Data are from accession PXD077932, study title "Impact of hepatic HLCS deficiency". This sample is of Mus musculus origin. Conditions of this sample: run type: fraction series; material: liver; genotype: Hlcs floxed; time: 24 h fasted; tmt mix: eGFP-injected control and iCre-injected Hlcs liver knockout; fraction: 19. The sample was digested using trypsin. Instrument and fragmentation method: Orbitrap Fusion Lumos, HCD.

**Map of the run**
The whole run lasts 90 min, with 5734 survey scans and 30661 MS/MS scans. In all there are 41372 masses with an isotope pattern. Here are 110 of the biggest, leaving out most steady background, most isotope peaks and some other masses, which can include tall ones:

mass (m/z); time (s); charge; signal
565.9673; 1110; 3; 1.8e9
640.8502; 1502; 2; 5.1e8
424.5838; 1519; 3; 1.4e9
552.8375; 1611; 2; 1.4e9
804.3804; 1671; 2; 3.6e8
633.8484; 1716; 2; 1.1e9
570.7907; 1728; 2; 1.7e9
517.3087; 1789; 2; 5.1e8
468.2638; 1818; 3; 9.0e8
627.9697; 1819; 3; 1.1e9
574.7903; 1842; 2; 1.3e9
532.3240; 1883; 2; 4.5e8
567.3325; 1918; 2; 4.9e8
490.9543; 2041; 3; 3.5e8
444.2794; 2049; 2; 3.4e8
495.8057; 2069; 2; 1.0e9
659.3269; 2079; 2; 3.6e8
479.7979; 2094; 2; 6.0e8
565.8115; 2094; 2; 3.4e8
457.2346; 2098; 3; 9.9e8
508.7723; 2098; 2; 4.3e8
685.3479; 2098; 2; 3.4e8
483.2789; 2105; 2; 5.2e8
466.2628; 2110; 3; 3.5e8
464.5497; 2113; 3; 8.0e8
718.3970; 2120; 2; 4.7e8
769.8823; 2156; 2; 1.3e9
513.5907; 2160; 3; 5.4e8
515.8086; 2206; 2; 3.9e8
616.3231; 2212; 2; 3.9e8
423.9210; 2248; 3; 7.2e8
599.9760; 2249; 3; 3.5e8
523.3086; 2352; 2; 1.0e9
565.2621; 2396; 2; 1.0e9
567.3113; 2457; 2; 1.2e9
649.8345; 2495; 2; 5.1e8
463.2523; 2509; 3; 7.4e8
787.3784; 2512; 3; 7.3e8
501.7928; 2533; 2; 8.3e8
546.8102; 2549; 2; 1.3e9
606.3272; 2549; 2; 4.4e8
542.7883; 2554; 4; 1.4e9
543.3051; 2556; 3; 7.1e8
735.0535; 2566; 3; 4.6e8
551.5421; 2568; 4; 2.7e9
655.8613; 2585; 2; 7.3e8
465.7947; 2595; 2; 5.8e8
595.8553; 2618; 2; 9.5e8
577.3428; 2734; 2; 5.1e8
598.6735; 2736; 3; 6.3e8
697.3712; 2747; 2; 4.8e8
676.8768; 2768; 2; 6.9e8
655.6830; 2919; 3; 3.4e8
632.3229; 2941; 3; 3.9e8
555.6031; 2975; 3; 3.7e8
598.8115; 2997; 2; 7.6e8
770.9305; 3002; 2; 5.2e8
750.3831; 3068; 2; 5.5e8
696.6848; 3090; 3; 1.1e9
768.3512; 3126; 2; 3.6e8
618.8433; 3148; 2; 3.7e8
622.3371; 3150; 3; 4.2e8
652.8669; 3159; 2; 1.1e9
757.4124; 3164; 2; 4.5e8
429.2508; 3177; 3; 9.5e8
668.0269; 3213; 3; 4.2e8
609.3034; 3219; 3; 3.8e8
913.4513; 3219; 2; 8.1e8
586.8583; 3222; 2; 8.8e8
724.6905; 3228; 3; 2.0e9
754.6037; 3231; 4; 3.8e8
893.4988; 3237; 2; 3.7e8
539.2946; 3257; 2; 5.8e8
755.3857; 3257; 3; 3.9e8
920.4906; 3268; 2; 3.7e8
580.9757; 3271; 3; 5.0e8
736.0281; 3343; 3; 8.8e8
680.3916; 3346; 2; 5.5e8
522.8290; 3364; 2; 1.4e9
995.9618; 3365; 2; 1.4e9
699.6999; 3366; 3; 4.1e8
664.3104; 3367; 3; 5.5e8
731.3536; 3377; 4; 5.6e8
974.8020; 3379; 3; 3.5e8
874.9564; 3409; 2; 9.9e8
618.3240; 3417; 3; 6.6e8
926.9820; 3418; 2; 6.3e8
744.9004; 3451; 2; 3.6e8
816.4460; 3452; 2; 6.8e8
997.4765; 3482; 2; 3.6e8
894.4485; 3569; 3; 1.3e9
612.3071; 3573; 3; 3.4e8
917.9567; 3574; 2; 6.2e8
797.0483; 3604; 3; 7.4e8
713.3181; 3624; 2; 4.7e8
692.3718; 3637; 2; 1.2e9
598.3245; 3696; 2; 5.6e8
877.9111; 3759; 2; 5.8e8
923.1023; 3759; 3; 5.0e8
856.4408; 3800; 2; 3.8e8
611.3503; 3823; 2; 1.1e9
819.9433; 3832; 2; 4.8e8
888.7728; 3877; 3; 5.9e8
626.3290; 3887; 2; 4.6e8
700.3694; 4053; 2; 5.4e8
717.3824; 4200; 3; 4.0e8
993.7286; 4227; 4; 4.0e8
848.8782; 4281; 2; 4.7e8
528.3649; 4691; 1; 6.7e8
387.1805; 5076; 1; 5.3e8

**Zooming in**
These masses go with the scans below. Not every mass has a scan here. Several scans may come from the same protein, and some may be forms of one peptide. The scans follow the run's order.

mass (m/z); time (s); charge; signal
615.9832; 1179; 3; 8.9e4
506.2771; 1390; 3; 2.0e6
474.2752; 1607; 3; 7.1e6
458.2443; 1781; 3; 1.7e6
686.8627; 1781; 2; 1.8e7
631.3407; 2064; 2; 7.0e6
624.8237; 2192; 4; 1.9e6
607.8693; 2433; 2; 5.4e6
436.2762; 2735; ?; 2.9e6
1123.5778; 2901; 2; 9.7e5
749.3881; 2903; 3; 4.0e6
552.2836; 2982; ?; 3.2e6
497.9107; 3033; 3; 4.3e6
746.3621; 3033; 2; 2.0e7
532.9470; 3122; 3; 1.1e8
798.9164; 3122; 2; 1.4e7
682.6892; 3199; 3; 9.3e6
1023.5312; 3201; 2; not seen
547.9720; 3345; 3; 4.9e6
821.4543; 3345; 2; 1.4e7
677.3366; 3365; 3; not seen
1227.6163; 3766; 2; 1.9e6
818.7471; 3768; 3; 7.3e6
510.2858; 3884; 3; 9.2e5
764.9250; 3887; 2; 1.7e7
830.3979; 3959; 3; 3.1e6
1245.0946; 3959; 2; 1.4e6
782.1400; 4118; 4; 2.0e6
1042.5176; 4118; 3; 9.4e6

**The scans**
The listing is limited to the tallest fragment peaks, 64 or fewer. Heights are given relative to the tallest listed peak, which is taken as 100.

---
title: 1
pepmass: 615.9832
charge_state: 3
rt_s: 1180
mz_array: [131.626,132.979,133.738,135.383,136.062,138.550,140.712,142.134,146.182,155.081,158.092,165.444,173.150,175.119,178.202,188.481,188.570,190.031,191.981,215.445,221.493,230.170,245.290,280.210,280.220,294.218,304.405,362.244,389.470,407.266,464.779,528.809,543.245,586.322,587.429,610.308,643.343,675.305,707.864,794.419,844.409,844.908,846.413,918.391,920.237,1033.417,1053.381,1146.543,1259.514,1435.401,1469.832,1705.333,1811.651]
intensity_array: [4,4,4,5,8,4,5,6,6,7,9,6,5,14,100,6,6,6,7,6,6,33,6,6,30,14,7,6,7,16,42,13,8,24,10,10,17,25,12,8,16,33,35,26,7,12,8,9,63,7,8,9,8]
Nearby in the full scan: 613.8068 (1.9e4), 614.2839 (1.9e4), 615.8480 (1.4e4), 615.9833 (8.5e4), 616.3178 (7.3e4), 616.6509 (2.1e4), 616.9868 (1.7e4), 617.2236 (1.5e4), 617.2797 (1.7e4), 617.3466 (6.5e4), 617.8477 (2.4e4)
Identified fragments: 175.12 [y1 +R]; 675.31 [y5]; 918.39 [y7 +QD]; 1033.42 [y8 +D]; 1259.51 [y10 +PE]; 587.43 [b1 +[+229.1629]-K[+229.1629]]; 294.22 [b1^2+]; 407.27 [b3^2+ +PE]; 464.78 [b4^2+ +D]; 528.81 [b5^2+ +Q]; 586.32 [b6^2+ +D]; 643.34 [b7^2+ +N]; 707.86 [b8^2+ +E]; 158.09 [y1-NH3]; 610.31 [p-NH3^3+]; 230.17 [intact tag]
Sequence: [+229.1629]-K[+229.1629]PEDQDNEQER
Reliability: confident
Protein: RNA polymerase II subunit A C-terminal domain phosphatase (Ctdp1, Q7TSG2)

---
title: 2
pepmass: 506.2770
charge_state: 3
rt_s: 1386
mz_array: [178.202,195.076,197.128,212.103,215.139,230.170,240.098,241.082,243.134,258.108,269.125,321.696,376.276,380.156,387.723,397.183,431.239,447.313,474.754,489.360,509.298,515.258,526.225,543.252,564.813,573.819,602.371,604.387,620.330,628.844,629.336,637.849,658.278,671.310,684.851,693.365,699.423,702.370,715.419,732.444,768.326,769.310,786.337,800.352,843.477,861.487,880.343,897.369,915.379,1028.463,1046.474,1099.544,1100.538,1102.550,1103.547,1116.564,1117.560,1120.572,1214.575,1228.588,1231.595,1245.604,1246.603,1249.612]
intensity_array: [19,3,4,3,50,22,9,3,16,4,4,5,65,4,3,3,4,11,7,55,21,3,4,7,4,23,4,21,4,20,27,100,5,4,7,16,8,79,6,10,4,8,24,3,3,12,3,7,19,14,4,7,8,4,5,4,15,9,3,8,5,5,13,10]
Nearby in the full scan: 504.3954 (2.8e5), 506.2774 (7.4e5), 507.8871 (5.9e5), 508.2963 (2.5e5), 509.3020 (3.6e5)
Identified fragments: 376.28 [y1 +K[+229.1629]]; 489.36 [y2 +I]; 604.39 [y3 +D]; 732.44 [y4 +Q]; 861.49 [y5 +E]; 509.30 [y6^2+ +R]; 573.82 [y7^2+ +E]; 637.85 [y8^2+ +Q]; 702.37 [y9^2+ +E]; 243.13 [b2 +LE]; 1028.46 [b8]; 715.42 [y4-NH3]; 843.48 [y5-H2O]; 564.81 [y7-H2O^2+]; 628.84 [y8-H2O^2+]; 629.34 [y8-NH3^2+]; 693.37 [y9-H2O^2+]; 215.14 [a2]; 240.10 [internal EQ-H2O]; 258.11 [internal EQ]; 543.25 [internal EQER]; 230.17 [intact tag]
Sequence: LEQEREQDIK[+229.1629]
Reliability: confident
Protein: Guanylate-binding protein 6 (Gbp6, A0A0G2JDV3)

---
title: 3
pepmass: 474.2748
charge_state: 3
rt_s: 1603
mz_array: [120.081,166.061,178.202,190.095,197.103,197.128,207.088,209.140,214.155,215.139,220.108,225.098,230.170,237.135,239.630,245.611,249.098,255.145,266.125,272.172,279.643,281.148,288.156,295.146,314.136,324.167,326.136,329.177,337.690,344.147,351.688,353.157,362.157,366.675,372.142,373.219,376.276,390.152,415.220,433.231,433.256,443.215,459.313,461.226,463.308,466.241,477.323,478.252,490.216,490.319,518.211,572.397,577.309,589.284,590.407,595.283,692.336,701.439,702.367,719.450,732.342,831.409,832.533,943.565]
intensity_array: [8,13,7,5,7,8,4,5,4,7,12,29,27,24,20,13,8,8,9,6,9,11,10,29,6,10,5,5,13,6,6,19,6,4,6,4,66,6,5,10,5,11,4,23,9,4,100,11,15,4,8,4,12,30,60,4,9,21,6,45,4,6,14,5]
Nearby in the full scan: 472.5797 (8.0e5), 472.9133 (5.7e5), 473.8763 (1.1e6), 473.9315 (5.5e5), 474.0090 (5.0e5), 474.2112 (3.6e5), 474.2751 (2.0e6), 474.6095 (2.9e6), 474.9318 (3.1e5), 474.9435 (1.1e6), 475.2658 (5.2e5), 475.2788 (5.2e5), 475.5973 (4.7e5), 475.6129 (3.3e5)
Identified fragments: 376.28 [y1 +K[+229.1629]]; 477.32 [y2 +T]; 590.41 [y3 +L]; 719.45 [y4 +E]; 832.53 [y5 +I]; 237.14 [b2 +VH]; 324.17 [b3 +S]; 461.23 [b4 +H]; 589.28 [b5 +Q]; 295.15 [b5^2+]; 702.37 [b6 +I]; 351.69 [b6^2+]; 831.41 [b7 +E]; 459.31 [y2-H2O]; 572.40 [y3-H2O]; 701.44 [y4-H2O]; 943.57 [y6-NH3]; 443.22 [b4-H2O]; 209.14 [a2]; 433.23 [a4]; 197.10 [internal HS-CO]; 197.13 [internal LT-H2O]; 207.09 [internal HS-H2O]; 215.14 [internal LT]; 225.10 [internal HS]; 266.13 [internal HQ]; 344.15 [internal HSH-H2O]; 353.16 [internal SHQ]; 362.16 [internal HSH]; 466.24 [internal SHQI]; 490.22 [internal HSHQ]; 230.17 [intact tag]
Sequence: VHSHQIELTK[+229.1629]
Reliability: confident
Protein: Phospholipid-transporting ATPase 11C (Atp11c, Q9QZW0)

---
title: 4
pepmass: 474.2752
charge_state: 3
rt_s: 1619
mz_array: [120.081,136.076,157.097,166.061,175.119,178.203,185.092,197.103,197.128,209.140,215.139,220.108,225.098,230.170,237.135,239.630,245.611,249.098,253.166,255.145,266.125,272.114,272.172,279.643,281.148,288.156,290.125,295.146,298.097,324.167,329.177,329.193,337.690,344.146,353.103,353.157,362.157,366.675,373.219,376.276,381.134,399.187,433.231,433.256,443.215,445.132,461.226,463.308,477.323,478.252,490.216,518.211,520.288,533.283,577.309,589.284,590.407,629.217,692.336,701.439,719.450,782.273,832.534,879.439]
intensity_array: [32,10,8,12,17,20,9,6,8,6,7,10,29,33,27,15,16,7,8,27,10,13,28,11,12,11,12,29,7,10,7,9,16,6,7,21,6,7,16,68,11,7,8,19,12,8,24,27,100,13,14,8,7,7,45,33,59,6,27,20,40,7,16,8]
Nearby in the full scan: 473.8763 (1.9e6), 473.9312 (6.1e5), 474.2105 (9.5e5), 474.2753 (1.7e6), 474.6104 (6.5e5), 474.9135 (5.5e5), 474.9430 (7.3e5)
The same precursor as scan 3 and at about the same time. Recurring here: that scan's b4, b5, b5^2+, y1, y2, y3, y4 and y5.
Identified fragments: 376.28 [y1 +K[+229.1629]]; 477.32 [y2 +T]; 590.41 [y3 +L]; 719.45 [y4 +E]; 832.53 [y5 +I]; 237.14 [b2 +VH]; 324.17 [b3 +S]; 461.23 [b4 +H]; 589.28 [b5 +Q]; 295.15 [b5^2+]; 701.44 [y4-H2O]; 443.22 [b4-H2O]; 209.14 [a2]; 433.23 [a4]; 344.15 [internal HSH-H2O]; 353.16 [internal SHQ]; 362.16 [internal HSH]; 490.22 [internal HSHQ]; 230.17 [intact tag]
Sequence: VHSHQIELTK[+229.1629]
Reliability: confident
Protein: Phospholipid-transporting ATPase 11C (Atp11c, Q9QZW0)

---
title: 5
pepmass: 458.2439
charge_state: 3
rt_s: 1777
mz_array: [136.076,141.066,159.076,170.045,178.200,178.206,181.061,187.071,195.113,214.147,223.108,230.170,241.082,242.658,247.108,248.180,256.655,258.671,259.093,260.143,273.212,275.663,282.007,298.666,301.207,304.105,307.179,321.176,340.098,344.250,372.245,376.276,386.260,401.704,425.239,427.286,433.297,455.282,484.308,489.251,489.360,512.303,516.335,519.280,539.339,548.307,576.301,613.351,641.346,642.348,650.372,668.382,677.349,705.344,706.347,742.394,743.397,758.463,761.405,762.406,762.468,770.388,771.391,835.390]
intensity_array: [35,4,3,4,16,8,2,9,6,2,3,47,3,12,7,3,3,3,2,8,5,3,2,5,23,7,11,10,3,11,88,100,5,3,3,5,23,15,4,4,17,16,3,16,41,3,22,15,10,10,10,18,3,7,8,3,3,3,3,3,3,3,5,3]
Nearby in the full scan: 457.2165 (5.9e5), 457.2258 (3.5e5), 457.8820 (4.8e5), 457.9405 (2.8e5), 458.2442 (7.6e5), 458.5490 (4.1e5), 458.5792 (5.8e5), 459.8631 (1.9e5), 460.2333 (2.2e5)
Identified fragments: 376.28 [y1 +K[+229.1629]]; 539.34 [y2 +Y]; 668.38 [y3 +E]; 301.21 [b1 +[+229.1629]-A]; 372.25 [b2 +A]; 519.28 [b3 +M[+15.9949]]; 576.30 [b4 +G]; 705.34 [b5 +E]; 650.37 [y3-H2O]; 455.28 [b3-CH4SO]; 512.30 [b4-CH4SO]; 641.35 [b5-CH4SO]; 770.39 [b6-CH4SO]; 273.21 [a1]; 344.25 [a2]; 548.31 [a4]; 677.35 [a5]; 159.08 [internal GE-CO]; 187.07 [internal GE]; 241.08 [internal EE-H2O]; 259.09 [internal EE]; 136.08 [imm Y]; 230.17 [intact tag]
Sequence: [+229.1629]-AAM[+15.9949]GEEYK[+229.1629]
Reliability: confident
Protein: Tryptophan--tRNA ligase, cytoplasmic (Wars1, P32921)

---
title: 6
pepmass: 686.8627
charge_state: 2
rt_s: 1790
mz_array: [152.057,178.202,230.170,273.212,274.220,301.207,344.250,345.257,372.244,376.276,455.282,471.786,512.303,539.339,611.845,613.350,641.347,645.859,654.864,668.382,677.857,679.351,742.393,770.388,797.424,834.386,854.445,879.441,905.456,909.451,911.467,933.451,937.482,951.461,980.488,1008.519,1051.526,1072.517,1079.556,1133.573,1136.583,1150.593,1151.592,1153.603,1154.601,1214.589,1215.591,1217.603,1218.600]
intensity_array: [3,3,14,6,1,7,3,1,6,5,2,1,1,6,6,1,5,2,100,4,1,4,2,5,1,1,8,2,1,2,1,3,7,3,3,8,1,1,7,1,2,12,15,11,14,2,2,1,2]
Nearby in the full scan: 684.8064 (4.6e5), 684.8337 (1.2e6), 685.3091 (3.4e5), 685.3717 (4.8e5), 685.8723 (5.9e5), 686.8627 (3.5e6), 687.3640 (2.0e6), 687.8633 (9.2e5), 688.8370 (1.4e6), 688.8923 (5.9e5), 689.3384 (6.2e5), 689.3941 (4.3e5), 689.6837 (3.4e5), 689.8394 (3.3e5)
Same neutral mass as scan 5, in a different charge state and at about the same time. Recurring here: scan 5's b1, b2, y1, y2 and y3.
Identified fragments: 376.28 [y1 +K[+229.1629]]; 539.34 [y2 +Y]; 668.38 [y3 +E]; 797.42 [y4 +E]; 854.45 [y5 +G]; 1072.52 [y7 +AM[+15.9949]]; 301.21 [b1 +[+229.1629]-A]; 372.24 [b2 +A]; 834.39 [b6]; 937.48 [y6-CH4SO]; 1008.52 [y7-CH4SO]; 455.28 [b3-CH4SO]; 512.30 [b4-CH4SO]; 641.35 [b5-CH4SO]; 770.39 [b6-CH4SO]; 933.45 [b7-CH4SO]; 273.21 [a1]; 344.25 [a2]; 654.86 [p-CH4SO^2+]; 677.86 [p-H2O^2+]; 230.17 [intact tag]
Sequence: [+229.1629]-AAM[+15.9949]GEEYK[+229.1629]
Reliability: confident
Protein: Tryptophan--tRNA ligase, cytoplasmic (Wars1, P32921)

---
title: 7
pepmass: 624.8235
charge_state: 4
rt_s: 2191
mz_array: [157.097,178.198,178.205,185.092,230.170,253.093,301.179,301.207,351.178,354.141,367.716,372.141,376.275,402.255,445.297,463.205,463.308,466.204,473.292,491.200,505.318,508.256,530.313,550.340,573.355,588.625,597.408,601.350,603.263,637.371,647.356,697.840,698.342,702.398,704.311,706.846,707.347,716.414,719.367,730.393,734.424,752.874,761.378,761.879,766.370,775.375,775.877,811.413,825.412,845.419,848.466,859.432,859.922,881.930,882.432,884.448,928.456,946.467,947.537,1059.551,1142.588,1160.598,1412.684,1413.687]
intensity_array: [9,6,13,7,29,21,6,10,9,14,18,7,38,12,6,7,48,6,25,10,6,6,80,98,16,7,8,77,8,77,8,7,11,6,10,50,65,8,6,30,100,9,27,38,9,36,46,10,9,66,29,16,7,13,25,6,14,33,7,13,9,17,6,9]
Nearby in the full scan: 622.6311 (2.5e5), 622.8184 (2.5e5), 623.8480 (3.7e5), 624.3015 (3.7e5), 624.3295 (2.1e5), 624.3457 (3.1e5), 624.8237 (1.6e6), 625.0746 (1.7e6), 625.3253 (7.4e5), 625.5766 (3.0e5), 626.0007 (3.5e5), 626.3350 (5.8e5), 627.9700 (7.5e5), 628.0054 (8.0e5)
Identified fragments: 376.28 [y1 +K[+229.1629]]; 463.31 [y2 +S]; 550.34 [y3 +S]; 637.37 [y4 +S]; 734.42 [y5 +P]; 367.72 [y5^2+]; 848.47 [y6 +N]; 947.54 [y7 +V]; 719.37 [y11^2+]; 301.21 [b1 +[+229.1629]-A]; 402.26 [b2 +T]; 473.29 [b3 +A]; 530.31 [b4 +G]; 601.35 [b5 +A]; 730.39 [b6 +E]; 845.42 [b7 +D]; 946.47 [b8 +T]; 1059.55 [b9 +L]; 1160.60 [b10 +T]; 1412.68 [b12 +HD]; 706.85 [b12^2+]; 775.38 [b13^2+ +H]; 881.93 [b15^2+ +VN]; 716.41 [y5-H2O]; 928.46 [b8-H2O]; 1142.59 [b10-H2O]; 697.84 [b12-H2O^2+]; 766.37 [b13-H2O^2+]; 445.30 [a3]; 573.36 [a5]; 702.40 [a6]; 157.10 [internal PS-CO]; 185.09 [internal PS]; 253.09 [internal HD]; 351.18 [internal HVN]; 354.14 [internal THD]; 466.20 [internal DHVN]; 491.20 [internal THDH]; 230.17 [intact tag]; 698.34 [b12-H2O^2+ isotope]; 707.35 [b12^2+ isotope]; 775.88 [b13^2+ isotope]; 882.43 [b15^2+ isotope]; 1413.69 [b12 isotope]
Sequence: [+229.1629]-ATAGAEDTLTHDHVNPSSSK[+229.1629]
Reliability: confident
Protein: Dual E2 ubiquitin-conjugating enzyme/E3 ubiquitin-protein ligase BIRC6 (Birc6, O88738)

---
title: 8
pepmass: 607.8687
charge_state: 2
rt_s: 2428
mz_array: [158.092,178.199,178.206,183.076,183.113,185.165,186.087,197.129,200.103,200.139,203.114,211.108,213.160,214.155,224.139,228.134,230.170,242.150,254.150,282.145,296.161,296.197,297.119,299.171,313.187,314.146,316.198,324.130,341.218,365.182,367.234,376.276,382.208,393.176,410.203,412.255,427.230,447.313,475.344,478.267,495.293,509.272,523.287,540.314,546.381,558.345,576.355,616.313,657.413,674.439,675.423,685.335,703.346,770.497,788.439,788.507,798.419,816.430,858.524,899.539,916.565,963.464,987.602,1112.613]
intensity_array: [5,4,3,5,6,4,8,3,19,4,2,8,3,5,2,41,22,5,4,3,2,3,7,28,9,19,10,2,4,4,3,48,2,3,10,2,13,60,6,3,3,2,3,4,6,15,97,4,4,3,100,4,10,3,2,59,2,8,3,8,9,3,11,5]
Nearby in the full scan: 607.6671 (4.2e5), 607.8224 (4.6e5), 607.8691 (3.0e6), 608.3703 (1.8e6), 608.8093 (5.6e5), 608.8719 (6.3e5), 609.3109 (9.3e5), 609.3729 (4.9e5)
Identified fragments: 376.28 [y1 +K[+229.1629]]; 447.31 [y2 +A]; 576.36 [y3 +E]; 675.42 [y4 +V]; 788.51 [y5 +L]; 916.57 [y6 +Q]; 987.60 [y7 +A]; 228.13 [b2 +IN]; 299.17 [b3 +A]; 427.23 [b4 +Q]; 540.31 [b5 +L]; 558.35 [y3-H2O]; 657.41 [y4-H2O]; 770.50 [y5-H2O]; 899.54 [y6-NH3]; 211.11 [b2-NH3]; 282.15 [b3-NH3]; 410.20 [b4-NH3]; 523.29 [b5-NH3]; 200.14 [a2]; 158.09 [internal NA-CO]; 185.17 [internal LV-CO]; 186.09 [internal NA]; 200.10 [internal AQ]; 213.16 [internal LV]; 214.16 [internal QL-CO]; 242.15 [internal QL]; 313.19 [internal AQL]; 314.15 [internal NAQ]; 341.22 [internal QLV]; 412.26 [internal AQLV]; 230.17 [intact tag]
Sequence: INAQLVEAK[+229.1629]
Reliability: confident
Protein: Phospholipid-transporting ATPase 11C (Atp11c, Q9QZW0)

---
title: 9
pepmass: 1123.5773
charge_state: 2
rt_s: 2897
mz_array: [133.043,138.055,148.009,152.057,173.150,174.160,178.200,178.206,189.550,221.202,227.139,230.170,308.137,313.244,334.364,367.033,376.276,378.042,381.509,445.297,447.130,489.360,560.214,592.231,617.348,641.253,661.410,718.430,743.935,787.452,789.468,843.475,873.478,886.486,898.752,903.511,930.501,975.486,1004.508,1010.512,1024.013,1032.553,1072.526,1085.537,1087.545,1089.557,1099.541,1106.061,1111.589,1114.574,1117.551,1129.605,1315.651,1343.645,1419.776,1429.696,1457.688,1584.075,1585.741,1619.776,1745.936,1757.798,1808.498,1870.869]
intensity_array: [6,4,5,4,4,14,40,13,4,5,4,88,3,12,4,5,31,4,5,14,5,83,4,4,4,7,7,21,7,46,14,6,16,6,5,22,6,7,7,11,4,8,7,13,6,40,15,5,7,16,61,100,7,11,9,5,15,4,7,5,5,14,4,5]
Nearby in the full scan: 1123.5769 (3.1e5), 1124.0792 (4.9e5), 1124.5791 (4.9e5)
Identified fragments: 376.28 [y1 +K[+229.1629]]; 489.36 [y2 +L]; 661.41 [y4 +GD]; 718.43 [y5 +G]; 789.47 [y6 +A]; 903.51 [y7 +N]; 1032.55 [y8 +E]; 1129.61 [y9 +P]; 743.94 [y10^2+ +K[+229.1629]]; 787.45 [y11^2+ +S]; 1745.94 [y13 +GD]; 873.48 [y13^2+]; 930.50 [y14^2+ +N]; 1010.51 [y15^2+ +C[+57.0215]]; 227.14 [b2 +[+42.0106]-AL]; 1117.55 [b8]; 1343.65 [b10 +PE]; 1457.69 [b11 +N]; 1585.74 [b13 +AG]; 1757.80 [b15 +GD]; 1870.87 [b16 +L]; 886.49 [y7-NH3]; 1111.59 [y9-H2O]; 1099.54 [b8-H2O]; 1089.56 [a8]; 1315.65 [a10]; 1429.70 [a11]; 1114.57 [p-H2O^2+]; 445.30 [internal SK[+229.1629]]; 447.13 [internal C[+57.0215]NGD]; 617.35 [internal GDSK[+229.1629]]; 133.04 [imm C(cam)]; 230.17 [intact tag]
Sequence: [+42.0106]-ALC[+57.0215]NGDSK[+229.1629]PENAGGDLK[+229.1629]
Reliability: confident
Protein: GMP synthase [glutamine-hydrolyzing] (Gmps, Q3THK7)

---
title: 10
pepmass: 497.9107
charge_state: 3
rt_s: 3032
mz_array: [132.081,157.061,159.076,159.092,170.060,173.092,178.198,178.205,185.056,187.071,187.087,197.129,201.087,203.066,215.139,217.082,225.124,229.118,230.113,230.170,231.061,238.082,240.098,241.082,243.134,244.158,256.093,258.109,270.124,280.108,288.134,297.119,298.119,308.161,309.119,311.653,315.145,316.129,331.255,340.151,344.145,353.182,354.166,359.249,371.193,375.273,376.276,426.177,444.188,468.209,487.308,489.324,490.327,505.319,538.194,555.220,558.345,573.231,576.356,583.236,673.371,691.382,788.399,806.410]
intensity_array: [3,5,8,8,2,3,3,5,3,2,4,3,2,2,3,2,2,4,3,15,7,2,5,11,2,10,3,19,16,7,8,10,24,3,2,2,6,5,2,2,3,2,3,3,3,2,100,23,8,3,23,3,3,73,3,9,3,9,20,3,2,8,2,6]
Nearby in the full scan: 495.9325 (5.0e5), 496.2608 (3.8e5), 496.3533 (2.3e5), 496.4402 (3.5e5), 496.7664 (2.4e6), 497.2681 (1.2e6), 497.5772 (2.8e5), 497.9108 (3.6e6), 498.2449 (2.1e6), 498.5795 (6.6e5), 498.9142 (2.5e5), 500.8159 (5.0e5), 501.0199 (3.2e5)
Identified fragments: 376.28 [y1 +K[+229.1629]]; 505.32 [y2 +E]; 576.36 [y3 +A]; 691.38 [y4 +D]; 806.41 [y5 +D]; 316.13 [b2 +EW]; 444.19 [b3 +Q]; 573.23 [b4 +E]; 359.25 [y1-NH3]; 487.31 [y2-H2O]; 244.16 [y2-H2O^2+]; 558.35 [y3-H2O]; 673.37 [y4-H2O]; 788.40 [y5-H2O]; 298.12 [b2-H2O]; 426.18 [b3-H2O]; 555.22 [b4-H2O]; 288.13 [a2]; 159.08 [internal DA-CO]; 173.09 [internal AE-CO]; 187.07 [internal DA]; 201.09 [internal AE]; 203.07 [internal DD-CO]; 215.14 [internal EL-CO]; 225.12 [internal EL-H2O]; 229.12 [internal LD]; 230.11 [internal QE-CO]; 231.06 [internal DD]; 240.10 [internal QE-H2O]; 243.13 [internal EL]; 258.11 [internal QE]; 315.15 [internal WQ]; 344.15 [internal LDD]; 353.18 [internal QEL-H2O]; 371.19 [internal QEL]; 159.09 [imm W]; 230.17 [intact tag]
Sequence: EWQELDDAEK[+229.1629]
Reliability: confident
Protein: 26S proteasome non-ATPase regulatory subunit 2 (Psmd2, Q8VDM4)

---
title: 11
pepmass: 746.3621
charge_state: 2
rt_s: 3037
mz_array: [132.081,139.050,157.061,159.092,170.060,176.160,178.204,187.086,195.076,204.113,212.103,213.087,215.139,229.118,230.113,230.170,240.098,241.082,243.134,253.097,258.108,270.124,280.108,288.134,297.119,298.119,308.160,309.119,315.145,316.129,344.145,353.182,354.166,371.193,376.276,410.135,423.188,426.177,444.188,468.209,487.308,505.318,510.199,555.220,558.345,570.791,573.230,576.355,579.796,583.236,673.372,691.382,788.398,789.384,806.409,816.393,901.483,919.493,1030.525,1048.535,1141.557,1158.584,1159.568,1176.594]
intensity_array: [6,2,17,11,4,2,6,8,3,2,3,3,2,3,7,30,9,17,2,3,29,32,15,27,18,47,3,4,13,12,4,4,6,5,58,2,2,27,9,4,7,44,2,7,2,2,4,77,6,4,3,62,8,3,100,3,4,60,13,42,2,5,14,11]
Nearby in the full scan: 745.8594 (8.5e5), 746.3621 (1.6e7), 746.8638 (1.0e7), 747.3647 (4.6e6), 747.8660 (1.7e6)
The same neutral mass as scan 10, at another charge and at about the same time. Recurring here: scan 10's b2, b3, b4, y1, y2, y3, y4 and y5.
Identified fragments: 376.28 [y1 +K[+229.1629]]; 505.32 [y2 +E]; 576.36 [y3 +A]; 691.38 [y4 +D]; 806.41 [y5 +D]; 919.49 [y6 +L]; 1048.54 [y7 +E]; 1176.59 [y8 +Q]; 316.13 [b2 +EW]; 444.19 [b3 +Q]; 573.23 [b4 +E]; 487.31 [y2-H2O]; 558.35 [y3-H2O]; 673.37 [y4-H2O]; 788.40 [y5-H2O]; 789.38 [y5-NH3]; 901.48 [y6-H2O]; 1030.53 [y7-H2O]; 1158.58 [y8-H2O]; 1159.57 [y8-NH3]; 579.80 [y8-H2O^2+]; 298.12 [b2-H2O]; 426.18 [b3-H2O]; 555.22 [b4-H2O]; 288.13 [a2]; 215.14 [internal EL-CO]; 229.12 [internal LD]; 230.11 [internal QE-CO]; 240.10 [internal QE-H2O]; 243.13 [internal EL]; 258.11 [internal QE]; 315.15 [internal WQ]; 344.15 [internal LDD]; 353.18 [internal QEL-H2O]; 371.19 [internal QEL]; 159.09 [imm W]; 230.17 [intact tag]
Sequence: EWQELDDAEK[+229.1629]
Reliability: confident
Protein: 26S proteasome non-ATPase regulatory subunit 2 (Psmd2, Q8VDM4)

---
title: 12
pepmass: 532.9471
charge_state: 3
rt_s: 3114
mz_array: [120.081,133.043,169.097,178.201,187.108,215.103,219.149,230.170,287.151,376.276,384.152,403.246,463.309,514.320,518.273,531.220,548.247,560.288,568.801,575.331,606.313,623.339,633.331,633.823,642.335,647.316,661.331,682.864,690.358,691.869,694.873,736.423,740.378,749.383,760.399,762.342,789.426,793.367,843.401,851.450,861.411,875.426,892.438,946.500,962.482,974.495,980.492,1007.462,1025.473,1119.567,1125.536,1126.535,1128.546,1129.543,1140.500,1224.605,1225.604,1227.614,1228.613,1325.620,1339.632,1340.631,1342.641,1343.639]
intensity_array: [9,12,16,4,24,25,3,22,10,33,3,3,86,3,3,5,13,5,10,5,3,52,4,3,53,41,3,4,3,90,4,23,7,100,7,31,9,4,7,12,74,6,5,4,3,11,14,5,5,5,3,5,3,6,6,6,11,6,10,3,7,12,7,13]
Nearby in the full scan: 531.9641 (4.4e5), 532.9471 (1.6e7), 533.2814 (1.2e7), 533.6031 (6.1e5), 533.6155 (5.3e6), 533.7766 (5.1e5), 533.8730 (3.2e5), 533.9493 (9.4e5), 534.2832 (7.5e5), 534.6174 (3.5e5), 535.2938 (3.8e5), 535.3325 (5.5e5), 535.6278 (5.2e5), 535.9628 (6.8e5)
Identified fragments: 376.28 [y1 +K[+229.1629]]; 463.31 [y2 +S]; 623.34 [y3 +C[+57.0215]]; 736.42 [y4 +L]; 851.45 [y5 +D]; 980.49 [y6 +E]; 568.80 [y7^2+ +R]; 642.34 [y8^2+ +F]; 691.87 [y9^2+ +V]; 749.38 [y10^2+ +D]; 215.10 [b2 +VD]; 861.41 [b7]; 974.50 [b8 +L]; 606.31 [y3-NH3]; 962.48 [y6-H2O]; 1119.57 [y7-NH3]; 560.29 [y7-NH3^2+]; 633.33 [y8-H2O^2+]; 633.82 [y8-NH3^2+]; 682.86 [y9-H2O^2+]; 740.38 [y10-H2O^2+]; 843.40 [b7-H2O]; 187.11 [a2]; 946.50 [a8]; 403.25 [internal VFR]; 518.27 [internal DVFR]; 548.25 [internal FRED]; 120.08 [imm F]; 133.04 [imm C(cam)]; 230.17 [intact tag]
Sequence: VDVFREDLC[+57.0215]SK[+229.1629]
Reliability: confident
Protein: Proteasome activator complex subunit 1 (Psme1, P97371)

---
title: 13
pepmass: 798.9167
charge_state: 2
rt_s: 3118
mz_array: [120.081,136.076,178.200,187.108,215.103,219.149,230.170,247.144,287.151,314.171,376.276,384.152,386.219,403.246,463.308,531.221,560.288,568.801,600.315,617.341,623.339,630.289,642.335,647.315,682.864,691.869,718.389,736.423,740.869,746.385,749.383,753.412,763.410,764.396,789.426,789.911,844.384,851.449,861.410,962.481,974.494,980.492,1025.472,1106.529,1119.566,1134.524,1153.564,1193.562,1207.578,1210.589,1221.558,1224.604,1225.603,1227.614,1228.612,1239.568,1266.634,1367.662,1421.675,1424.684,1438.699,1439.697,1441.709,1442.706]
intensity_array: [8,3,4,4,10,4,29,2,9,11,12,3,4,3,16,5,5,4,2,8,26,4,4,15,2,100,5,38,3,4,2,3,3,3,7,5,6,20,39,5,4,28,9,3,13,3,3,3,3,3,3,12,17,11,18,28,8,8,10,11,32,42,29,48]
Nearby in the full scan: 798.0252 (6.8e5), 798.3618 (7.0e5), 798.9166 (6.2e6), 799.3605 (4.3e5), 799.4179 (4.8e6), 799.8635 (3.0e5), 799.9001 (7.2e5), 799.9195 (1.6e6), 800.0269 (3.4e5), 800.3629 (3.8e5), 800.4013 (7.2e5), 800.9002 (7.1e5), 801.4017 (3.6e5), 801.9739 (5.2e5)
The same neutral mass as scan 12, in a different charge state and at about the same time. Recurring here: that scan's y3, y4, y5, y6, y7^2+, y8^2+, y9^2+ and y10^2+.
Identified fragments: 376.28 [y1 +K[+229.1629]]; 463.31 [y2 +S]; 623.34 [y3 +C[+57.0215]]; 736.42 [y4 +L]; 851.45 [y5 +D]; 980.49 [y6 +E]; 568.80 [y7^2+ +R]; 642.34 [y8^2+ +F]; 691.87 [y9^2+ +V]; 749.38 [y10^2+ +D]; 215.10 [b2 +VD]; 314.17 [b3 +V]; 617.34 [b5 +FR]; 746.39 [b6 +E]; 861.41 [b7 +D]; 974.49 [b8 +L]; 1134.52 [b9 +C[+57.0215]]; 1221.56 [b10 +S]; 962.48 [y6-H2O]; 1119.57 [y7-NH3]; 560.29 [y7-NH3^2+]; 1266.63 [y8-NH3]; 682.86 [y9-H2O^2+]; 740.87 [y10-NH3^2+]; 600.32 [b5-NH3]; 844.38 [b7-NH3]; 187.11 [a2]; 718.39 [a6]; 1106.53 [a9]; 1193.56 [a10]; 789.91 [p-H2O^2+]; 219.15 [internal VF-CO]; 247.14 [internal VF]; 403.25 [internal VFR]; 120.08 [imm F]; 230.17 [intact tag]
Sequence: VDVFREDLC[+57.0215]SK[+229.1629]
Reliability: confident
Protein: Proteasome activator complex subunit 1 (Psme1, P97371)

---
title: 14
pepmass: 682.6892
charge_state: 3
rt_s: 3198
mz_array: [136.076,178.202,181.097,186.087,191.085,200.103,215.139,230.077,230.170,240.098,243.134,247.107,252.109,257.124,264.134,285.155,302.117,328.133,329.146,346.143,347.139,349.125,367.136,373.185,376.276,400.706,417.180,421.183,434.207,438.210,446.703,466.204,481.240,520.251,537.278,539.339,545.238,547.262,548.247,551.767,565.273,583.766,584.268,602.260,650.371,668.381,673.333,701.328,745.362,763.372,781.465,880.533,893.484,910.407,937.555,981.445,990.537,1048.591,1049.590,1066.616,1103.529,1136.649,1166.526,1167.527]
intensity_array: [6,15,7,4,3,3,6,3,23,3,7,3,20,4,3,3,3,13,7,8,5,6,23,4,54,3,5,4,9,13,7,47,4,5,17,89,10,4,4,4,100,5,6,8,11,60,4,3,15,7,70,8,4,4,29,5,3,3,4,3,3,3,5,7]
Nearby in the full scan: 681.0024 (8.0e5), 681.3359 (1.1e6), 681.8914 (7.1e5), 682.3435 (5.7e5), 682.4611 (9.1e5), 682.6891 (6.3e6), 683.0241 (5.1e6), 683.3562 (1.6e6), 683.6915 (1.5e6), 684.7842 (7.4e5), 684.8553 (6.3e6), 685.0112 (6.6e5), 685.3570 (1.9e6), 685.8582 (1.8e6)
Identified fragments: 376.28 [y1 +K[+229.1629]]; 539.34 [y2 +Y]; 668.38 [y3 +E]; 781.47 [y4 +L]; 880.53 [y5 +V]; 937.56 [y6 +G]; 1136.65 [y8 +AQ]; 252.11 [b2 +HN]; 367.14 [b3 +D]; 466.20 [b4 +V]; 565.27 [b5 +V]; 763.37 [b7 +PT]; 910.41 [b8 +M[+15.9949]]; 981.45 [b9 +A]; 1166.53 [b11 +QG]; 583.77 [b11^2+]; 650.37 [y3-H2O]; 1048.59 [y7-NH3]; 349.13 [b3-H2O]; 547.26 [b5-H2O]; 548.25 [b5-NH3]; 745.36 [b7-H2O]; 373.19 [b7-H2O^2+]; 446.70 [b8-H2O^2+]; 438.21 [a4]; 537.28 [a5]; 186.09 [internal QG]; 200.10 [internal AQ]; 215.14 [internal LE-CO]; 230.08 [internal ND]; 243.13 [internal LE]; 257.12 [internal AQG]; 285.16 [internal QGV]; 328.13 [internal PTM[+15.9949]-H2O]; 329.15 [internal NDV]; 346.14 [internal PTM[+15.9949]]; 347.14 [internal M[+15.9949]AQ]; 417.18 [internal PTM[+15.9949]A]; 545.24 [internal PTM[+15.9949]AQ]; 602.26 [internal PTM[+15.9949]AQG]; 136.08 [imm Y]; 230.17 [intact tag]; 584.27 [b11^2+ isotope]; 1049.59 [y7-NH3 isotope]; 1167.53 [b11 isotope]
Sequence: HNDVVPTM[+15.9949]AQGVLEYK[+229.1629]
Reliability: possible
Also possible: HNDVVPTM[+15.9949]AQGVIEYK[+229.1629] (possible)
Protein: [Pyruvate dehydrogenase (acetyl-transferring)] kinase isozyme 2, mitochondrial (Pdk2, Q9JK42) (or a close relative)

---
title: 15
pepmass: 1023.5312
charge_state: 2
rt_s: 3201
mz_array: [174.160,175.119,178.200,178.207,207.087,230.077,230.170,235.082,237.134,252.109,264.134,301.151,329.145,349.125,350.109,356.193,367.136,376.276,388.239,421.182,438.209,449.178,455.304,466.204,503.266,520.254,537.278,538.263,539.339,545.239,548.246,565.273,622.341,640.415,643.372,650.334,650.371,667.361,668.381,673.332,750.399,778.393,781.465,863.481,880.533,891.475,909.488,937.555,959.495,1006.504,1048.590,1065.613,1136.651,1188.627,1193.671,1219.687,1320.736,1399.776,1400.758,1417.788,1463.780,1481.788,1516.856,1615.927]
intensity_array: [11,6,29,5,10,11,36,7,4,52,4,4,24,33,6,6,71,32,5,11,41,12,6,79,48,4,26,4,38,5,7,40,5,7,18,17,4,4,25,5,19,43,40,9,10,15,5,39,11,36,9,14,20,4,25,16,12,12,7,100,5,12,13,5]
Identified fragments: 376.28 [y1 +K[+229.1629]]; 539.34 [y2 +Y]; 668.38 [y3 +E]; 781.47 [y4 +L]; 880.53 [y5 +V]; 937.56 [y6 +G]; 1065.61 [y7 +Q]; 1136.65 [y8 +A]; 1481.79 [y11 +PTM[+15.9949]]; 252.11 [b2 +HN]; 367.14 [b3 +D]; 466.20 [b4 +V]; 565.27 [b5 +V]; 650.37 [y3-H2O]; 1048.59 [y7-NH3]; 1219.69 [y9-CH4SO]; 1320.74 [y10-CH4SO]; 1417.79 [y11-CH4SO]; 1463.78 [y11-H2O]; 1516.86 [y12-CH4SO]; 1615.93 [y13-CH4SO]; 235.08 [b2-NH3]; 349.13 [b3-H2O]; 350.11 [b3-NH3]; 449.18 [b4-NH3]; 548.25 [b5-NH3]; 438.21 [a4]; 537.28 [a5]; 230.08 [internal ND]; 329.15 [internal NDV]; 356.19 [internal AQGV]; 545.24 [internal PTM[+15.9949]AQ]; 230.17 [intact tag]
Sequence: HNDVVPTM[+15.9949]AQGVLEYK[+229.1629]
Reliability: possible
Also possible: HNDVVPTM[+15.9949]AQGVIEYK[+229.1629] (possible)
Protein: [Pyruvate dehydrogenase (acetyl-transferring)] kinase isozyme 2, mitochondrial (Pdk2, Q9JK42) (or a close relative)

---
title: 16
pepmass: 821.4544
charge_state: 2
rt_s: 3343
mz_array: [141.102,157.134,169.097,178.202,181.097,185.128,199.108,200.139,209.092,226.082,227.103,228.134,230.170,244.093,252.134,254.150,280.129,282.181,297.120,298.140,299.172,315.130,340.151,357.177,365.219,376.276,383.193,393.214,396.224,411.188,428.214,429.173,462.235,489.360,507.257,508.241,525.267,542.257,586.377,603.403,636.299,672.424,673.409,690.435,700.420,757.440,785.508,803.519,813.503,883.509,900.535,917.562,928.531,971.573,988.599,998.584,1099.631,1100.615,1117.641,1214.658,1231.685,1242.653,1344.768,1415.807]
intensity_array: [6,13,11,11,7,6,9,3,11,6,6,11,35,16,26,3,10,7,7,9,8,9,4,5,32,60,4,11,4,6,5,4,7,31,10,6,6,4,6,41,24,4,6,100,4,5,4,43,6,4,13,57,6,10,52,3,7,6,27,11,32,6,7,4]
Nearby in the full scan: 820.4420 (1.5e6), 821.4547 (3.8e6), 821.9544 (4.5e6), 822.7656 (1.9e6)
Identified fragments: 376.28 [y1 +K[+229.1629]]; 489.36 [y2 +L]; 603.40 [y3 +N]; 690.44 [y4 +S]; 803.52 [y5 +L]; 917.56 [y6 +N]; 988.60 [y7 +A]; 1117.64 [y8 +E]; 1231.69 [y9 +N]; 1344.77 [y10 +L]; 1415.81 [y11 +A]; 227.10 [b2 +EP]; 298.14 [b3 +A]; 525.27 [b5 +LN]; 586.38 [y3-NH3]; 672.42 [y4-H2O]; 673.41 [y4-NH3]; 785.51 [y5-H2O]; 900.54 [y6-NH3]; 971.57 [y7-NH3]; 1099.63 [y8-H2O]; 1100.62 [y8-NH3]; 1214.66 [y9-NH3]; 209.09 [b2-H2O]; 280.13 [b3-H2O]; 393.21 [b4-H2O]; 507.26 [b5-H2O]; 508.24 [b5-NH3]; 636.30 [b6-H2O]; 199.11 [a2]; 141.10 [internal PA-CO]; 157.13 [internal AL-CO]; 169.10 [internal PA]; 185.13 [internal AL]; 200.14 [internal LN-CO]; 226.08 [internal NE-H2O]; 228.13 [internal LN]; 244.09 [internal NE]; 282.18 [internal PAL]; 297.12 [internal NEA-H2O]; 299.17 [internal ALN]; 315.13 [internal NEA]; 357.18 [internal LNE]; 396.22 [internal PALN]; 428.21 [internal ALNE]; 429.17 [internal NEAN]; 230.17 [intact tag]
Sequence: EPALNEANLSNLK[+229.1629]
Reliability: confident
Protein: Proteasome activator complex subunit 1 (Psme1, P97371)

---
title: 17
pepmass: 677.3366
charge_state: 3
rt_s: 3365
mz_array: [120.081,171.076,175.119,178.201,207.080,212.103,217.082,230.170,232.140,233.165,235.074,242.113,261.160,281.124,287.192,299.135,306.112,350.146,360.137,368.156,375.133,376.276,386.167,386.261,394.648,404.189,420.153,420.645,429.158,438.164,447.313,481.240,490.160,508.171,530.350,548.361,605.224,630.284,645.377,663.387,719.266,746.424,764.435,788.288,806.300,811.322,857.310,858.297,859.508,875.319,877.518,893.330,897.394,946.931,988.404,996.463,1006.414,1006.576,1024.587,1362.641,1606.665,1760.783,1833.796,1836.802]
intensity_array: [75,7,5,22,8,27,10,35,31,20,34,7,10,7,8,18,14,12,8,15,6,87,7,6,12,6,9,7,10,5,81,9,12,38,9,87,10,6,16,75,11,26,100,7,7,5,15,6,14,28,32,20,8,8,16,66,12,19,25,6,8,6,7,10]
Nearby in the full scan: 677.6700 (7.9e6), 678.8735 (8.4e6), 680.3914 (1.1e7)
Identified fragments: 376.28 [y1 +K[+229.1629]]; 447.31 [y2 +A]; 548.36 [y3 +T]; 663.39 [y4 +D]; 764.44 [y5 +T]; 877.52 [y6 +L]; 1024.59 [y7 +F]; 235.07 [b2 +M[+15.9949]S]; 306.11 [b3 +A]; 508.17 [b5 +SD]; 605.22 [b6 +P]; 719.27 [b7 +N]; 806.30 [b8 +S]; 893.33 [b9 +S]; 1006.41 [b10 +I]; 530.35 [y3-H2O]; 645.38 [y4-H2O]; 746.42 [y5-H2O]; 859.51 [y6-H2O]; 1006.58 [y7-H2O]; 171.08 [b2-CH4SO]; 242.11 [b3-CH4SO]; 375.13 [b4-H2O]; 490.16 [b5-H2O]; 788.29 [b8-H2O]; 875.32 [b9-H2O]; 988.40 [b10-H2O]; 207.08 [a2]; 212.10 [internal PN]; 217.08 [internal TD]; 233.17 [internal IF-CO]; 261.16 [internal IF]; 281.12 [internal PNS-H2O]; 299.14 [internal PNS]; 386.17 [internal PNSS]; 120.08 [imm F]; 230.17 [intact tag]
Sequence: M[+15.9949]SASDPNSSIFLTDTAK[+229.1629]
Reliability: confident
Protein: Tryptophan--tRNA ligase, cytoplasmic (Wars1, P32921)

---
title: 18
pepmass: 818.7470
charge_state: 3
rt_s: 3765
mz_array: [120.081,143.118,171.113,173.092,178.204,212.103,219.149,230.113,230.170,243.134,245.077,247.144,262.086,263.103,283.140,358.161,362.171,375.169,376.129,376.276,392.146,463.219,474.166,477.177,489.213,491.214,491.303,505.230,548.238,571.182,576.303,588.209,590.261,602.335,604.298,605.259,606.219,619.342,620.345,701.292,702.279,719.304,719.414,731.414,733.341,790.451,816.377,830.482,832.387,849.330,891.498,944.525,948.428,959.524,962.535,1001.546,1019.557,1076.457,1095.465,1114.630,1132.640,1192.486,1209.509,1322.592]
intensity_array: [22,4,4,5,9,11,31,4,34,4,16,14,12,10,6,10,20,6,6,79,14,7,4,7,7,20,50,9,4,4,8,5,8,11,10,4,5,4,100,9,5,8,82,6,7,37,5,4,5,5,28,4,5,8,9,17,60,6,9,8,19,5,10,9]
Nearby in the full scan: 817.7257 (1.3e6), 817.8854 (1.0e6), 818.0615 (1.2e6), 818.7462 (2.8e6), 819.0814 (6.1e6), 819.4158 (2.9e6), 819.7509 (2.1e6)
Identified fragments: 376.28 [y1 +K[+229.1629]]; 491.30 [y2 +D]; 620.35 [y3 +E]; 719.41 [y4 +V]; 790.45 [y5 +A]; 891.50 [y6 +T]; 962.54 [y7 +A]; 1019.56 [y8 +G]; 1132.64 [y9 +I]; 247.14 [b2 +VF]; 362.17 [b3 +D]; 491.21 [b4 +E]; 604.30 [b5 +I]; 733.34 [b6 +E]; 948.43 [b8 +TN]; 1095.47 [b9 +M[+15.9949]]; 1209.51 [b10 +N]; 1322.59 [b11 +L]; 602.34 [y3-H2O]; 944.53 [y7-H2O]; 1001.55 [y8-H2O]; 1114.63 [y9-H2O]; 816.38 [b7-H2O]; 1192.49 [b10-NH3]; 219.15 [a2]; 463.22 [a4]; 576.30 [a5]; 143.12 [internal IG-CO]; 171.11 [internal IG]; 173.09 [internal AT]; 212.10 [internal GAT-H2O]; 230.11 [internal GAT]; 243.13 [internal EI]; 245.08 [internal DE]; 262.09 [internal NM[+15.9949]]; 263.10 [internal FD]; 358.16 [internal DEI]; 375.17 [internal M[+15.9949]NL]; 376.13 [internal NM[+15.9949]N]; 392.15 [internal FDE]; 477.18 [internal TNM[+15.9949]N]; 489.21 [internal NM[+15.9949]NL]; 505.23 [internal FDEI]; 120.08 [imm F]; 230.17 [intact tag]
Sequence: VFDEIETNM[+15.9949]NLIGATAVEDK[+229.1629]
Reliability: confident
Protein: Phospholipid-transporting ATPase 11C (Atp11c, Q9QZW0)

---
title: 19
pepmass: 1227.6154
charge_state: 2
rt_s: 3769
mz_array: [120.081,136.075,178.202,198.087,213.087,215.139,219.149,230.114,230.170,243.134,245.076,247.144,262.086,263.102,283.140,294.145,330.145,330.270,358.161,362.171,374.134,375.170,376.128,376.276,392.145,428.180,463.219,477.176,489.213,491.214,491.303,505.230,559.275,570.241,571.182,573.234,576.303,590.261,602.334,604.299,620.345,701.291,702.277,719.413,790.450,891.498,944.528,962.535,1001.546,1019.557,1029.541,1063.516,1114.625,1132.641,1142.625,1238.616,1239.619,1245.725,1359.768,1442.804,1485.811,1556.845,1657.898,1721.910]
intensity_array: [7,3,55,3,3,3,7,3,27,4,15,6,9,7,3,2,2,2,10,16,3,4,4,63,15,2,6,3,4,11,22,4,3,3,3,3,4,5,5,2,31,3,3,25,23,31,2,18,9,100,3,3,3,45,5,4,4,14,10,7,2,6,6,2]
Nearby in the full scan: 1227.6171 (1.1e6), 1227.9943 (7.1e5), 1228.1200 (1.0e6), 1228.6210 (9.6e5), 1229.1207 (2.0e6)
Same neutral mass as scan 18, in a different charge state and at about the same time. Shared peaks include that scan's y2, y3, y4, y5, y6, y7, y8 and y9.
Identified fragments: 376.28 [y1 +K[+229.1629]]; 491.30 [y2 +D]; 620.35 [y3 +E]; 719.41 [y4 +V]; 790.45 [y5 +A]; 891.50 [y6 +T]; 962.54 [y7 +A]; 1019.56 [y8 +G]; 1132.64 [y9 +I]; 1245.73 [y10 +L]; 1359.77 [y11 +N]; 247.14 [b2 +VF]; 362.17 [b3 +D]; 491.21 [b4 +E]; 604.30 [b5 +I]; 602.33 [y3-H2O]; 944.53 [y7-H2O]; 1001.55 [y8-H2O]; 1114.63 [y9-H2O]; 1442.80 [y12-CH4SO]; 1556.85 [y13-CH4SO]; 1657.90 [y14-CH4SO]; 219.15 [a2]; 463.22 [a4]; 576.30 [a5]; 215.14 [internal EI-CO]; 230.11 [internal GAT]; 243.13 [internal EI]; 245.08 [internal DE]; 262.09 [internal NM[+15.9949]]; 263.10 [internal FD]; 358.16 [internal DEI]; 374.13 [internal FDE-H2O]; 375.17 [internal M[+15.9949]NL]; 376.13 [internal NM[+15.9949]N]; 392.15 [internal FDE]; 477.18 [internal TNM[+15.9949]N]; 489.21 [internal NM[+15.9949]NL]; 505.23 [internal FDEI]; 120.08 [imm F]; 230.17 [intact tag]
Sequence: VFDEIETNM[+15.9949]NLIGATAVEDK[+229.1629]
Reliability: confident
Protein: Phospholipid-transporting ATPase 11C (Atp11c, Q9QZW0)

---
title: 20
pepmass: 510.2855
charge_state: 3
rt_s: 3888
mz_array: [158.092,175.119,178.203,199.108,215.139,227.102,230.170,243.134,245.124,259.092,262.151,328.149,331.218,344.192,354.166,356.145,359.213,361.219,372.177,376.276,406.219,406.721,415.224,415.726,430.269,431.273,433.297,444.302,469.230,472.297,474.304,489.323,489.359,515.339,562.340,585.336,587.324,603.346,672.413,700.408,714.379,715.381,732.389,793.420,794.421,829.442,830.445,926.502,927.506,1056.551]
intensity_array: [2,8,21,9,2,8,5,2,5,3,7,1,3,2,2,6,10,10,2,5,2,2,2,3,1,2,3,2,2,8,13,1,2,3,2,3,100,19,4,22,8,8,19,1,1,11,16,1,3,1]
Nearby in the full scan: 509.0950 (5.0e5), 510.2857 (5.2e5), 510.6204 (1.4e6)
Identified fragments: 175.12 [y1 +R]; 262.15 [y2 +S]; 361.22 [y3 +V]; 474.30 [y4 +L]; 603.35 [y5 +E]; 732.39 [y6 +E]; 829.44 [y7 +P]; 415.22 [y7^2+]; 359.21 [b1 +[+229.1629]-E]; 472.30 [b2 +L]; 587.32 [b3 +D]; 700.41 [b4 +L]; 926.50 [b6 +PE]; 158.09 [y1-NH3]; 245.12 [y2-NH3]; 344.19 [y3-NH3]; 585.34 [y5-H2O]; 714.38 [y6-H2O]; 406.22 [y7-H2O^2+]; 331.22 [a1]; 444.30 [a2]; 672.41 [a4]; 199.11 [internal PE-CO]; 215.14 [internal EL-CO]; 227.10 [internal PE]; 243.13 [internal EL]; 259.09 [internal EE]; 354.17 [internal EEL-H2O]; 356.15 [internal PEE]; 372.18 [internal EEL]; 469.23 [internal LPEE]; 230.17 [intact tag]
Sequence: [+229.1629]-ELDLPEELVSR
Reliability: confident
Protein: GMP synthase [glutamine-hydrolyzing] (Gmps, Q3THK7)

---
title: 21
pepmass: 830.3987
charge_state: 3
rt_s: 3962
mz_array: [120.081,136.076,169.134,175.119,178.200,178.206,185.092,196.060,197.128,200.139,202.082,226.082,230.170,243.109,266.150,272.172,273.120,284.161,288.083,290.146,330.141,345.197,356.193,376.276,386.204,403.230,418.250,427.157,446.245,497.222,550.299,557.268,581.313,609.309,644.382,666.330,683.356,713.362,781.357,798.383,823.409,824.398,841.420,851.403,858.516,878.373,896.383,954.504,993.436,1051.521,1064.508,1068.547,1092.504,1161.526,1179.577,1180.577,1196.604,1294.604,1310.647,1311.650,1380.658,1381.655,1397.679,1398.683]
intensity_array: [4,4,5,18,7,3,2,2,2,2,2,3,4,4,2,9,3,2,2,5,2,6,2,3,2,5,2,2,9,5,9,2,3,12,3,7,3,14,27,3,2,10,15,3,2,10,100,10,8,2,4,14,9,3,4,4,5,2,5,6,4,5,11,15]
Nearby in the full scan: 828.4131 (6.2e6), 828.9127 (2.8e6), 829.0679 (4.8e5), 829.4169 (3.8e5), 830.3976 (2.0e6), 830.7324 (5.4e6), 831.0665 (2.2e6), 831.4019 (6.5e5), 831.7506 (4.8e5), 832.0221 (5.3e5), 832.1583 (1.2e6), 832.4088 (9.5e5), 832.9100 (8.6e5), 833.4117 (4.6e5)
Identified fragments: 175.12 [y1 +R]; 290.15 [y2 +D]; 403.23 [y3 +L]; 550.30 [y4 +F]; 713.36 [y5 +Y]; 841.42 [y6 +Q]; 954.50 [y7 +I]; 1068.55 [y8 +N]; 1196.60 [y9 +Q]; 1310.65 [y10 +N]; 1397.68 [y11 +S]; 345.20 [b1 +[+229.1629]-D]; 446.25 [b2 +T]; 609.31 [b3 +Y]; 666.33 [b4 +G]; 781.36 [b5 +D]; 896.38 [b6 +D]; 993.44 [b7 +P]; 1092.50 [b8 +V]; 273.12 [y2-NH3]; 386.20 [y3-NH3]; 823.41 [y6-H2O]; 1051.52 [y8-NH3]; 1179.58 [y9-NH3]; 1380.66 [y11-NH3]; 878.37 [b6-H2O]; 1161.53 [b9-H2O]; 418.25 [a2]; 581.31 [a3]; 1064.51 [a8]; 824.40 [p-H2O^3+]; 169.13 [internal PV-CO]; 197.13 [internal PV]; 202.08 [internal SN]; 243.11 [internal NQ]; 266.15 [internal PVS-H2O]; 284.16 [internal PVS]; 288.08 [internal GDD]; 330.14 [internal SNQ]; 356.19 [internal QNI]; 120.08 [imm F]; 136.08 [imm Y]; 230.17 [intact tag]; 1180.58 [y9-NH3 isotope]; 1311.65 [y10 isotope]; 1381.66 [y11-NH3 isotope]; 1398.68 [y11 isotope]
Sequence: [+229.1629]-DTYGDDPVSNQNIQYFLDR
Reliability: confident
Protein: [Pyruvate dehydrogenase (acetyl-transferring)] kinase isozyme 2, mitochondrial (Pdk2, Q9JK42)

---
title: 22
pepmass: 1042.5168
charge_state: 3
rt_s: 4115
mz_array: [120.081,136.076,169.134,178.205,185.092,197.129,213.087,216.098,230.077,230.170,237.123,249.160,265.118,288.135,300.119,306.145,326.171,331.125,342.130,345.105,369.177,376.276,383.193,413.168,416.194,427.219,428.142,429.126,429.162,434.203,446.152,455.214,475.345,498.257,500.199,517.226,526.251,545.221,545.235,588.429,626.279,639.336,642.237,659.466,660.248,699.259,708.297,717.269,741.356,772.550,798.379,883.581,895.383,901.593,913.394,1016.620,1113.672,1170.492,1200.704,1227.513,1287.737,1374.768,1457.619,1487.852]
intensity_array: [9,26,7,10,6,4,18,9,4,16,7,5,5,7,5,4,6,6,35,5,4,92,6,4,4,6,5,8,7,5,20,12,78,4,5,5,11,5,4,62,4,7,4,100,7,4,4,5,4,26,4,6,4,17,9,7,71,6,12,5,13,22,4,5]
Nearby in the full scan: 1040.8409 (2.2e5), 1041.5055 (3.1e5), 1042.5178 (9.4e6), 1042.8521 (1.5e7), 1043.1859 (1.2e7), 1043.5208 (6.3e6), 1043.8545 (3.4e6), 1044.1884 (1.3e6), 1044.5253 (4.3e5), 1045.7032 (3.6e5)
Identified fragments: 376.28 [y1 +K[+229.1629]]; 475.35 [y2 +V]; 588.43 [y3 +L]; 659.47 [y4 +A]; 772.55 [y5 +I]; 901.59 [y6 +E]; 1016.62 [y7 +D]; 1113.67 [y8 +P]; 1200.70 [y9 +S]; 1287.74 [y10 +S]; 1374.77 [y11 +S]; 1487.85 [y12 +I]; 216.10 [b2 +TN]; 331.13 [b3 +D]; 446.15 [b4 +D]; 545.22 [b5 +V]; 660.25 [b6 +D]; 717.27 [b7 +G]; 913.39 [b9 +PV]; 1170.49 [b12 +EGA]; 1227.51 [b13 +G]; 883.58 [y6-H2O]; 428.14 [b4-H2O]; 429.13 [b4-NH3]; 642.24 [b6-H2O]; 699.26 [b7-H2O]; 895.38 [b9-H2O]; 1457.62 [b15-H2O]; 517.23 [a5]; 169.13 [internal PV-CO]; 185.09 [internal SP]; 197.13 [internal PV]; 213.09 [internal PD]; 230.08 [internal ND]; 237.12 [internal TY-CO]; 265.12 [internal TY]; 288.14 [internal GFT-H2O]; 300.12 [internal SPD]; 306.15 [internal GFT]; 326.17 [internal PVE]; 342.13 [internal PDE]; 345.11 [internal NDD]; 369.18 [internal VDGP]; 383.19 [internal GPVE]; 429.16 [internal SPDE]; 455.21 [internal PDEI]; 526.25 [internal PDEIA]; 639.34 [internal PDEIAL]; 120.08 [imm F]; 136.08 [imm Y]; 230.17 [intact tag]
Sequence: TNDDVDGPVEGAGFTYISSSPDEIALVK[+229.1629]
Reliability: confident
Protein: Phospholipid-transporting ATPase 11C (Atp11c, Q9QZW0)

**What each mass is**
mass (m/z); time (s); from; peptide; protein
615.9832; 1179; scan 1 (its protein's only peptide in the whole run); [+229.1629]-K[+229.1629]PEDQDNEQER; Ctdp1 (rests on one peptide)
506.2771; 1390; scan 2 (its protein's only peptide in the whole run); LEQEREQDIK[+229.1629]; Gbp6 (rests on one peptide)
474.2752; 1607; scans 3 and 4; VHSHQIELTK[+229.1629]; Atp11c
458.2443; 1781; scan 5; [+229.1629]-AAM[+15.9949]GEEYK[+229.1629]; Wars1
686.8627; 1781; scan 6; [+229.1629]-AAM[+15.9949]GEEYK[+229.1629]; Wars1
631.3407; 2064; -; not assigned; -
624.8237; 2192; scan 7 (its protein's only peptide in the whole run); [+229.1629]-ATAGAEDTLTHDHVNPSSSK[+229.1629]; Birc6 (rests on one peptide)
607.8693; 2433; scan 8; INAQLVEAK[+229.1629]; Atp11c
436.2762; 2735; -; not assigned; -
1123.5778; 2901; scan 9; [+42.0106]-ALC[+57.0215]NGDSK[+229.1629]PENAGGDLK[+229.1629]; Gmps
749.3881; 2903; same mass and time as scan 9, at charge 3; [+42.0106]-ALC[+57.0215]NGDSK[+229.1629]PENAGGDLK[+229.1629]; Gmps
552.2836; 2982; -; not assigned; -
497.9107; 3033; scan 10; EWQELDDAEK[+229.1629]; Psmd2
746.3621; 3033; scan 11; EWQELDDAEK[+229.1629]; Psmd2
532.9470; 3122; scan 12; VDVFREDLC[+57.0215]SK[+229.1629]; Psme1
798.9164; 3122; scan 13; VDVFREDLC[+57.0215]SK[+229.1629]; Psme1
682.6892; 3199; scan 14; HNDVVPTM[+15.9949]AQGVLEYK[+229.1629] (I or L uncertain); Pdk2 (or a close relative)
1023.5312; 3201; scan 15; HNDVVPTM[+15.9949]AQGVLEYK[+229.1629] (I or L uncertain); Pdk2 (or a close relative)
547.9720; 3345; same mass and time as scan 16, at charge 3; EPALNEANLSNLK[+229.1629]; Psme1
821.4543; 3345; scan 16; EPALNEANLSNLK[+229.1629]; Psme1
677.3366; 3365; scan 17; M[+15.9949]SASDPNSSIFLTDTAK[+229.1629]; Wars1
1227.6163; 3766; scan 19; VFDEIETNM[+15.9949]NLIGATAVEDK[+229.1629]; Atp11c
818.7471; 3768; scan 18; VFDEIETNM[+15.9949]NLIGATAVEDK[+229.1629]; Atp11c
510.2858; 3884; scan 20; [+229.1629]-ELDLPEELVSR; Gmps
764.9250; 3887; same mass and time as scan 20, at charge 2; [+229.1629]-ELDLPEELVSR; Gmps
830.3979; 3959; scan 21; [+229.1629]-DTYGDDPVSNQNIQYFLDR; Pdk2
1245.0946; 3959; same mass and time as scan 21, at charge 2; [+229.1629]-DTYGDDPVSNQNIQYFLDR; Pdk2
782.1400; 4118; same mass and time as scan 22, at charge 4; TNDDVDGPVEGAGFTYISSSPDEIALVK[+229.1629]; Atp11c
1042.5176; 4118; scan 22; TNDDVDGPVEGAGFTYISSSPDEIALVK[+229.1629]; Atp11c

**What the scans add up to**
- Scans 3, 4, 8, 18, 19 and 22: 4 peptides of Phospholipid-transporting ATPase 11C (Atp11c, Q9QZW0). These scans cover residues 476-503, 573-582, 611-619 and 632-651 of its 1129 residues.
- Scans 5, 6 and 17: 2 peptides of Tryptophan--tRNA ligase, cytoplasmic (Wars1, P32921). These scans cover residues 56-63 and 354-370 of its 481 residues.
- Scans 9 and 20: 2 peptides of GMP synthase [glutamine-hydrolyzing] (Gmps, Q3THK7). These scans cover residues 2-18 and 425-435 of its 693 residues.
- Scans 12, 13 and 16: 2 peptides of Proteasome activator complex subunit 1 (Psme1, P97371). These scans cover residues 14-24 and 46-58 of its 249 residues.
- Scans 14, 15 and 21: 2 peptides of [Pyruvate dehydrogenase (acetyl-transferring)] kinase isozyme 2, mitochondrial (Pdk2, Q9JK42). These scans cover residues 123-157 of its 407 residues. 1 of the peptides could also come from a close relative.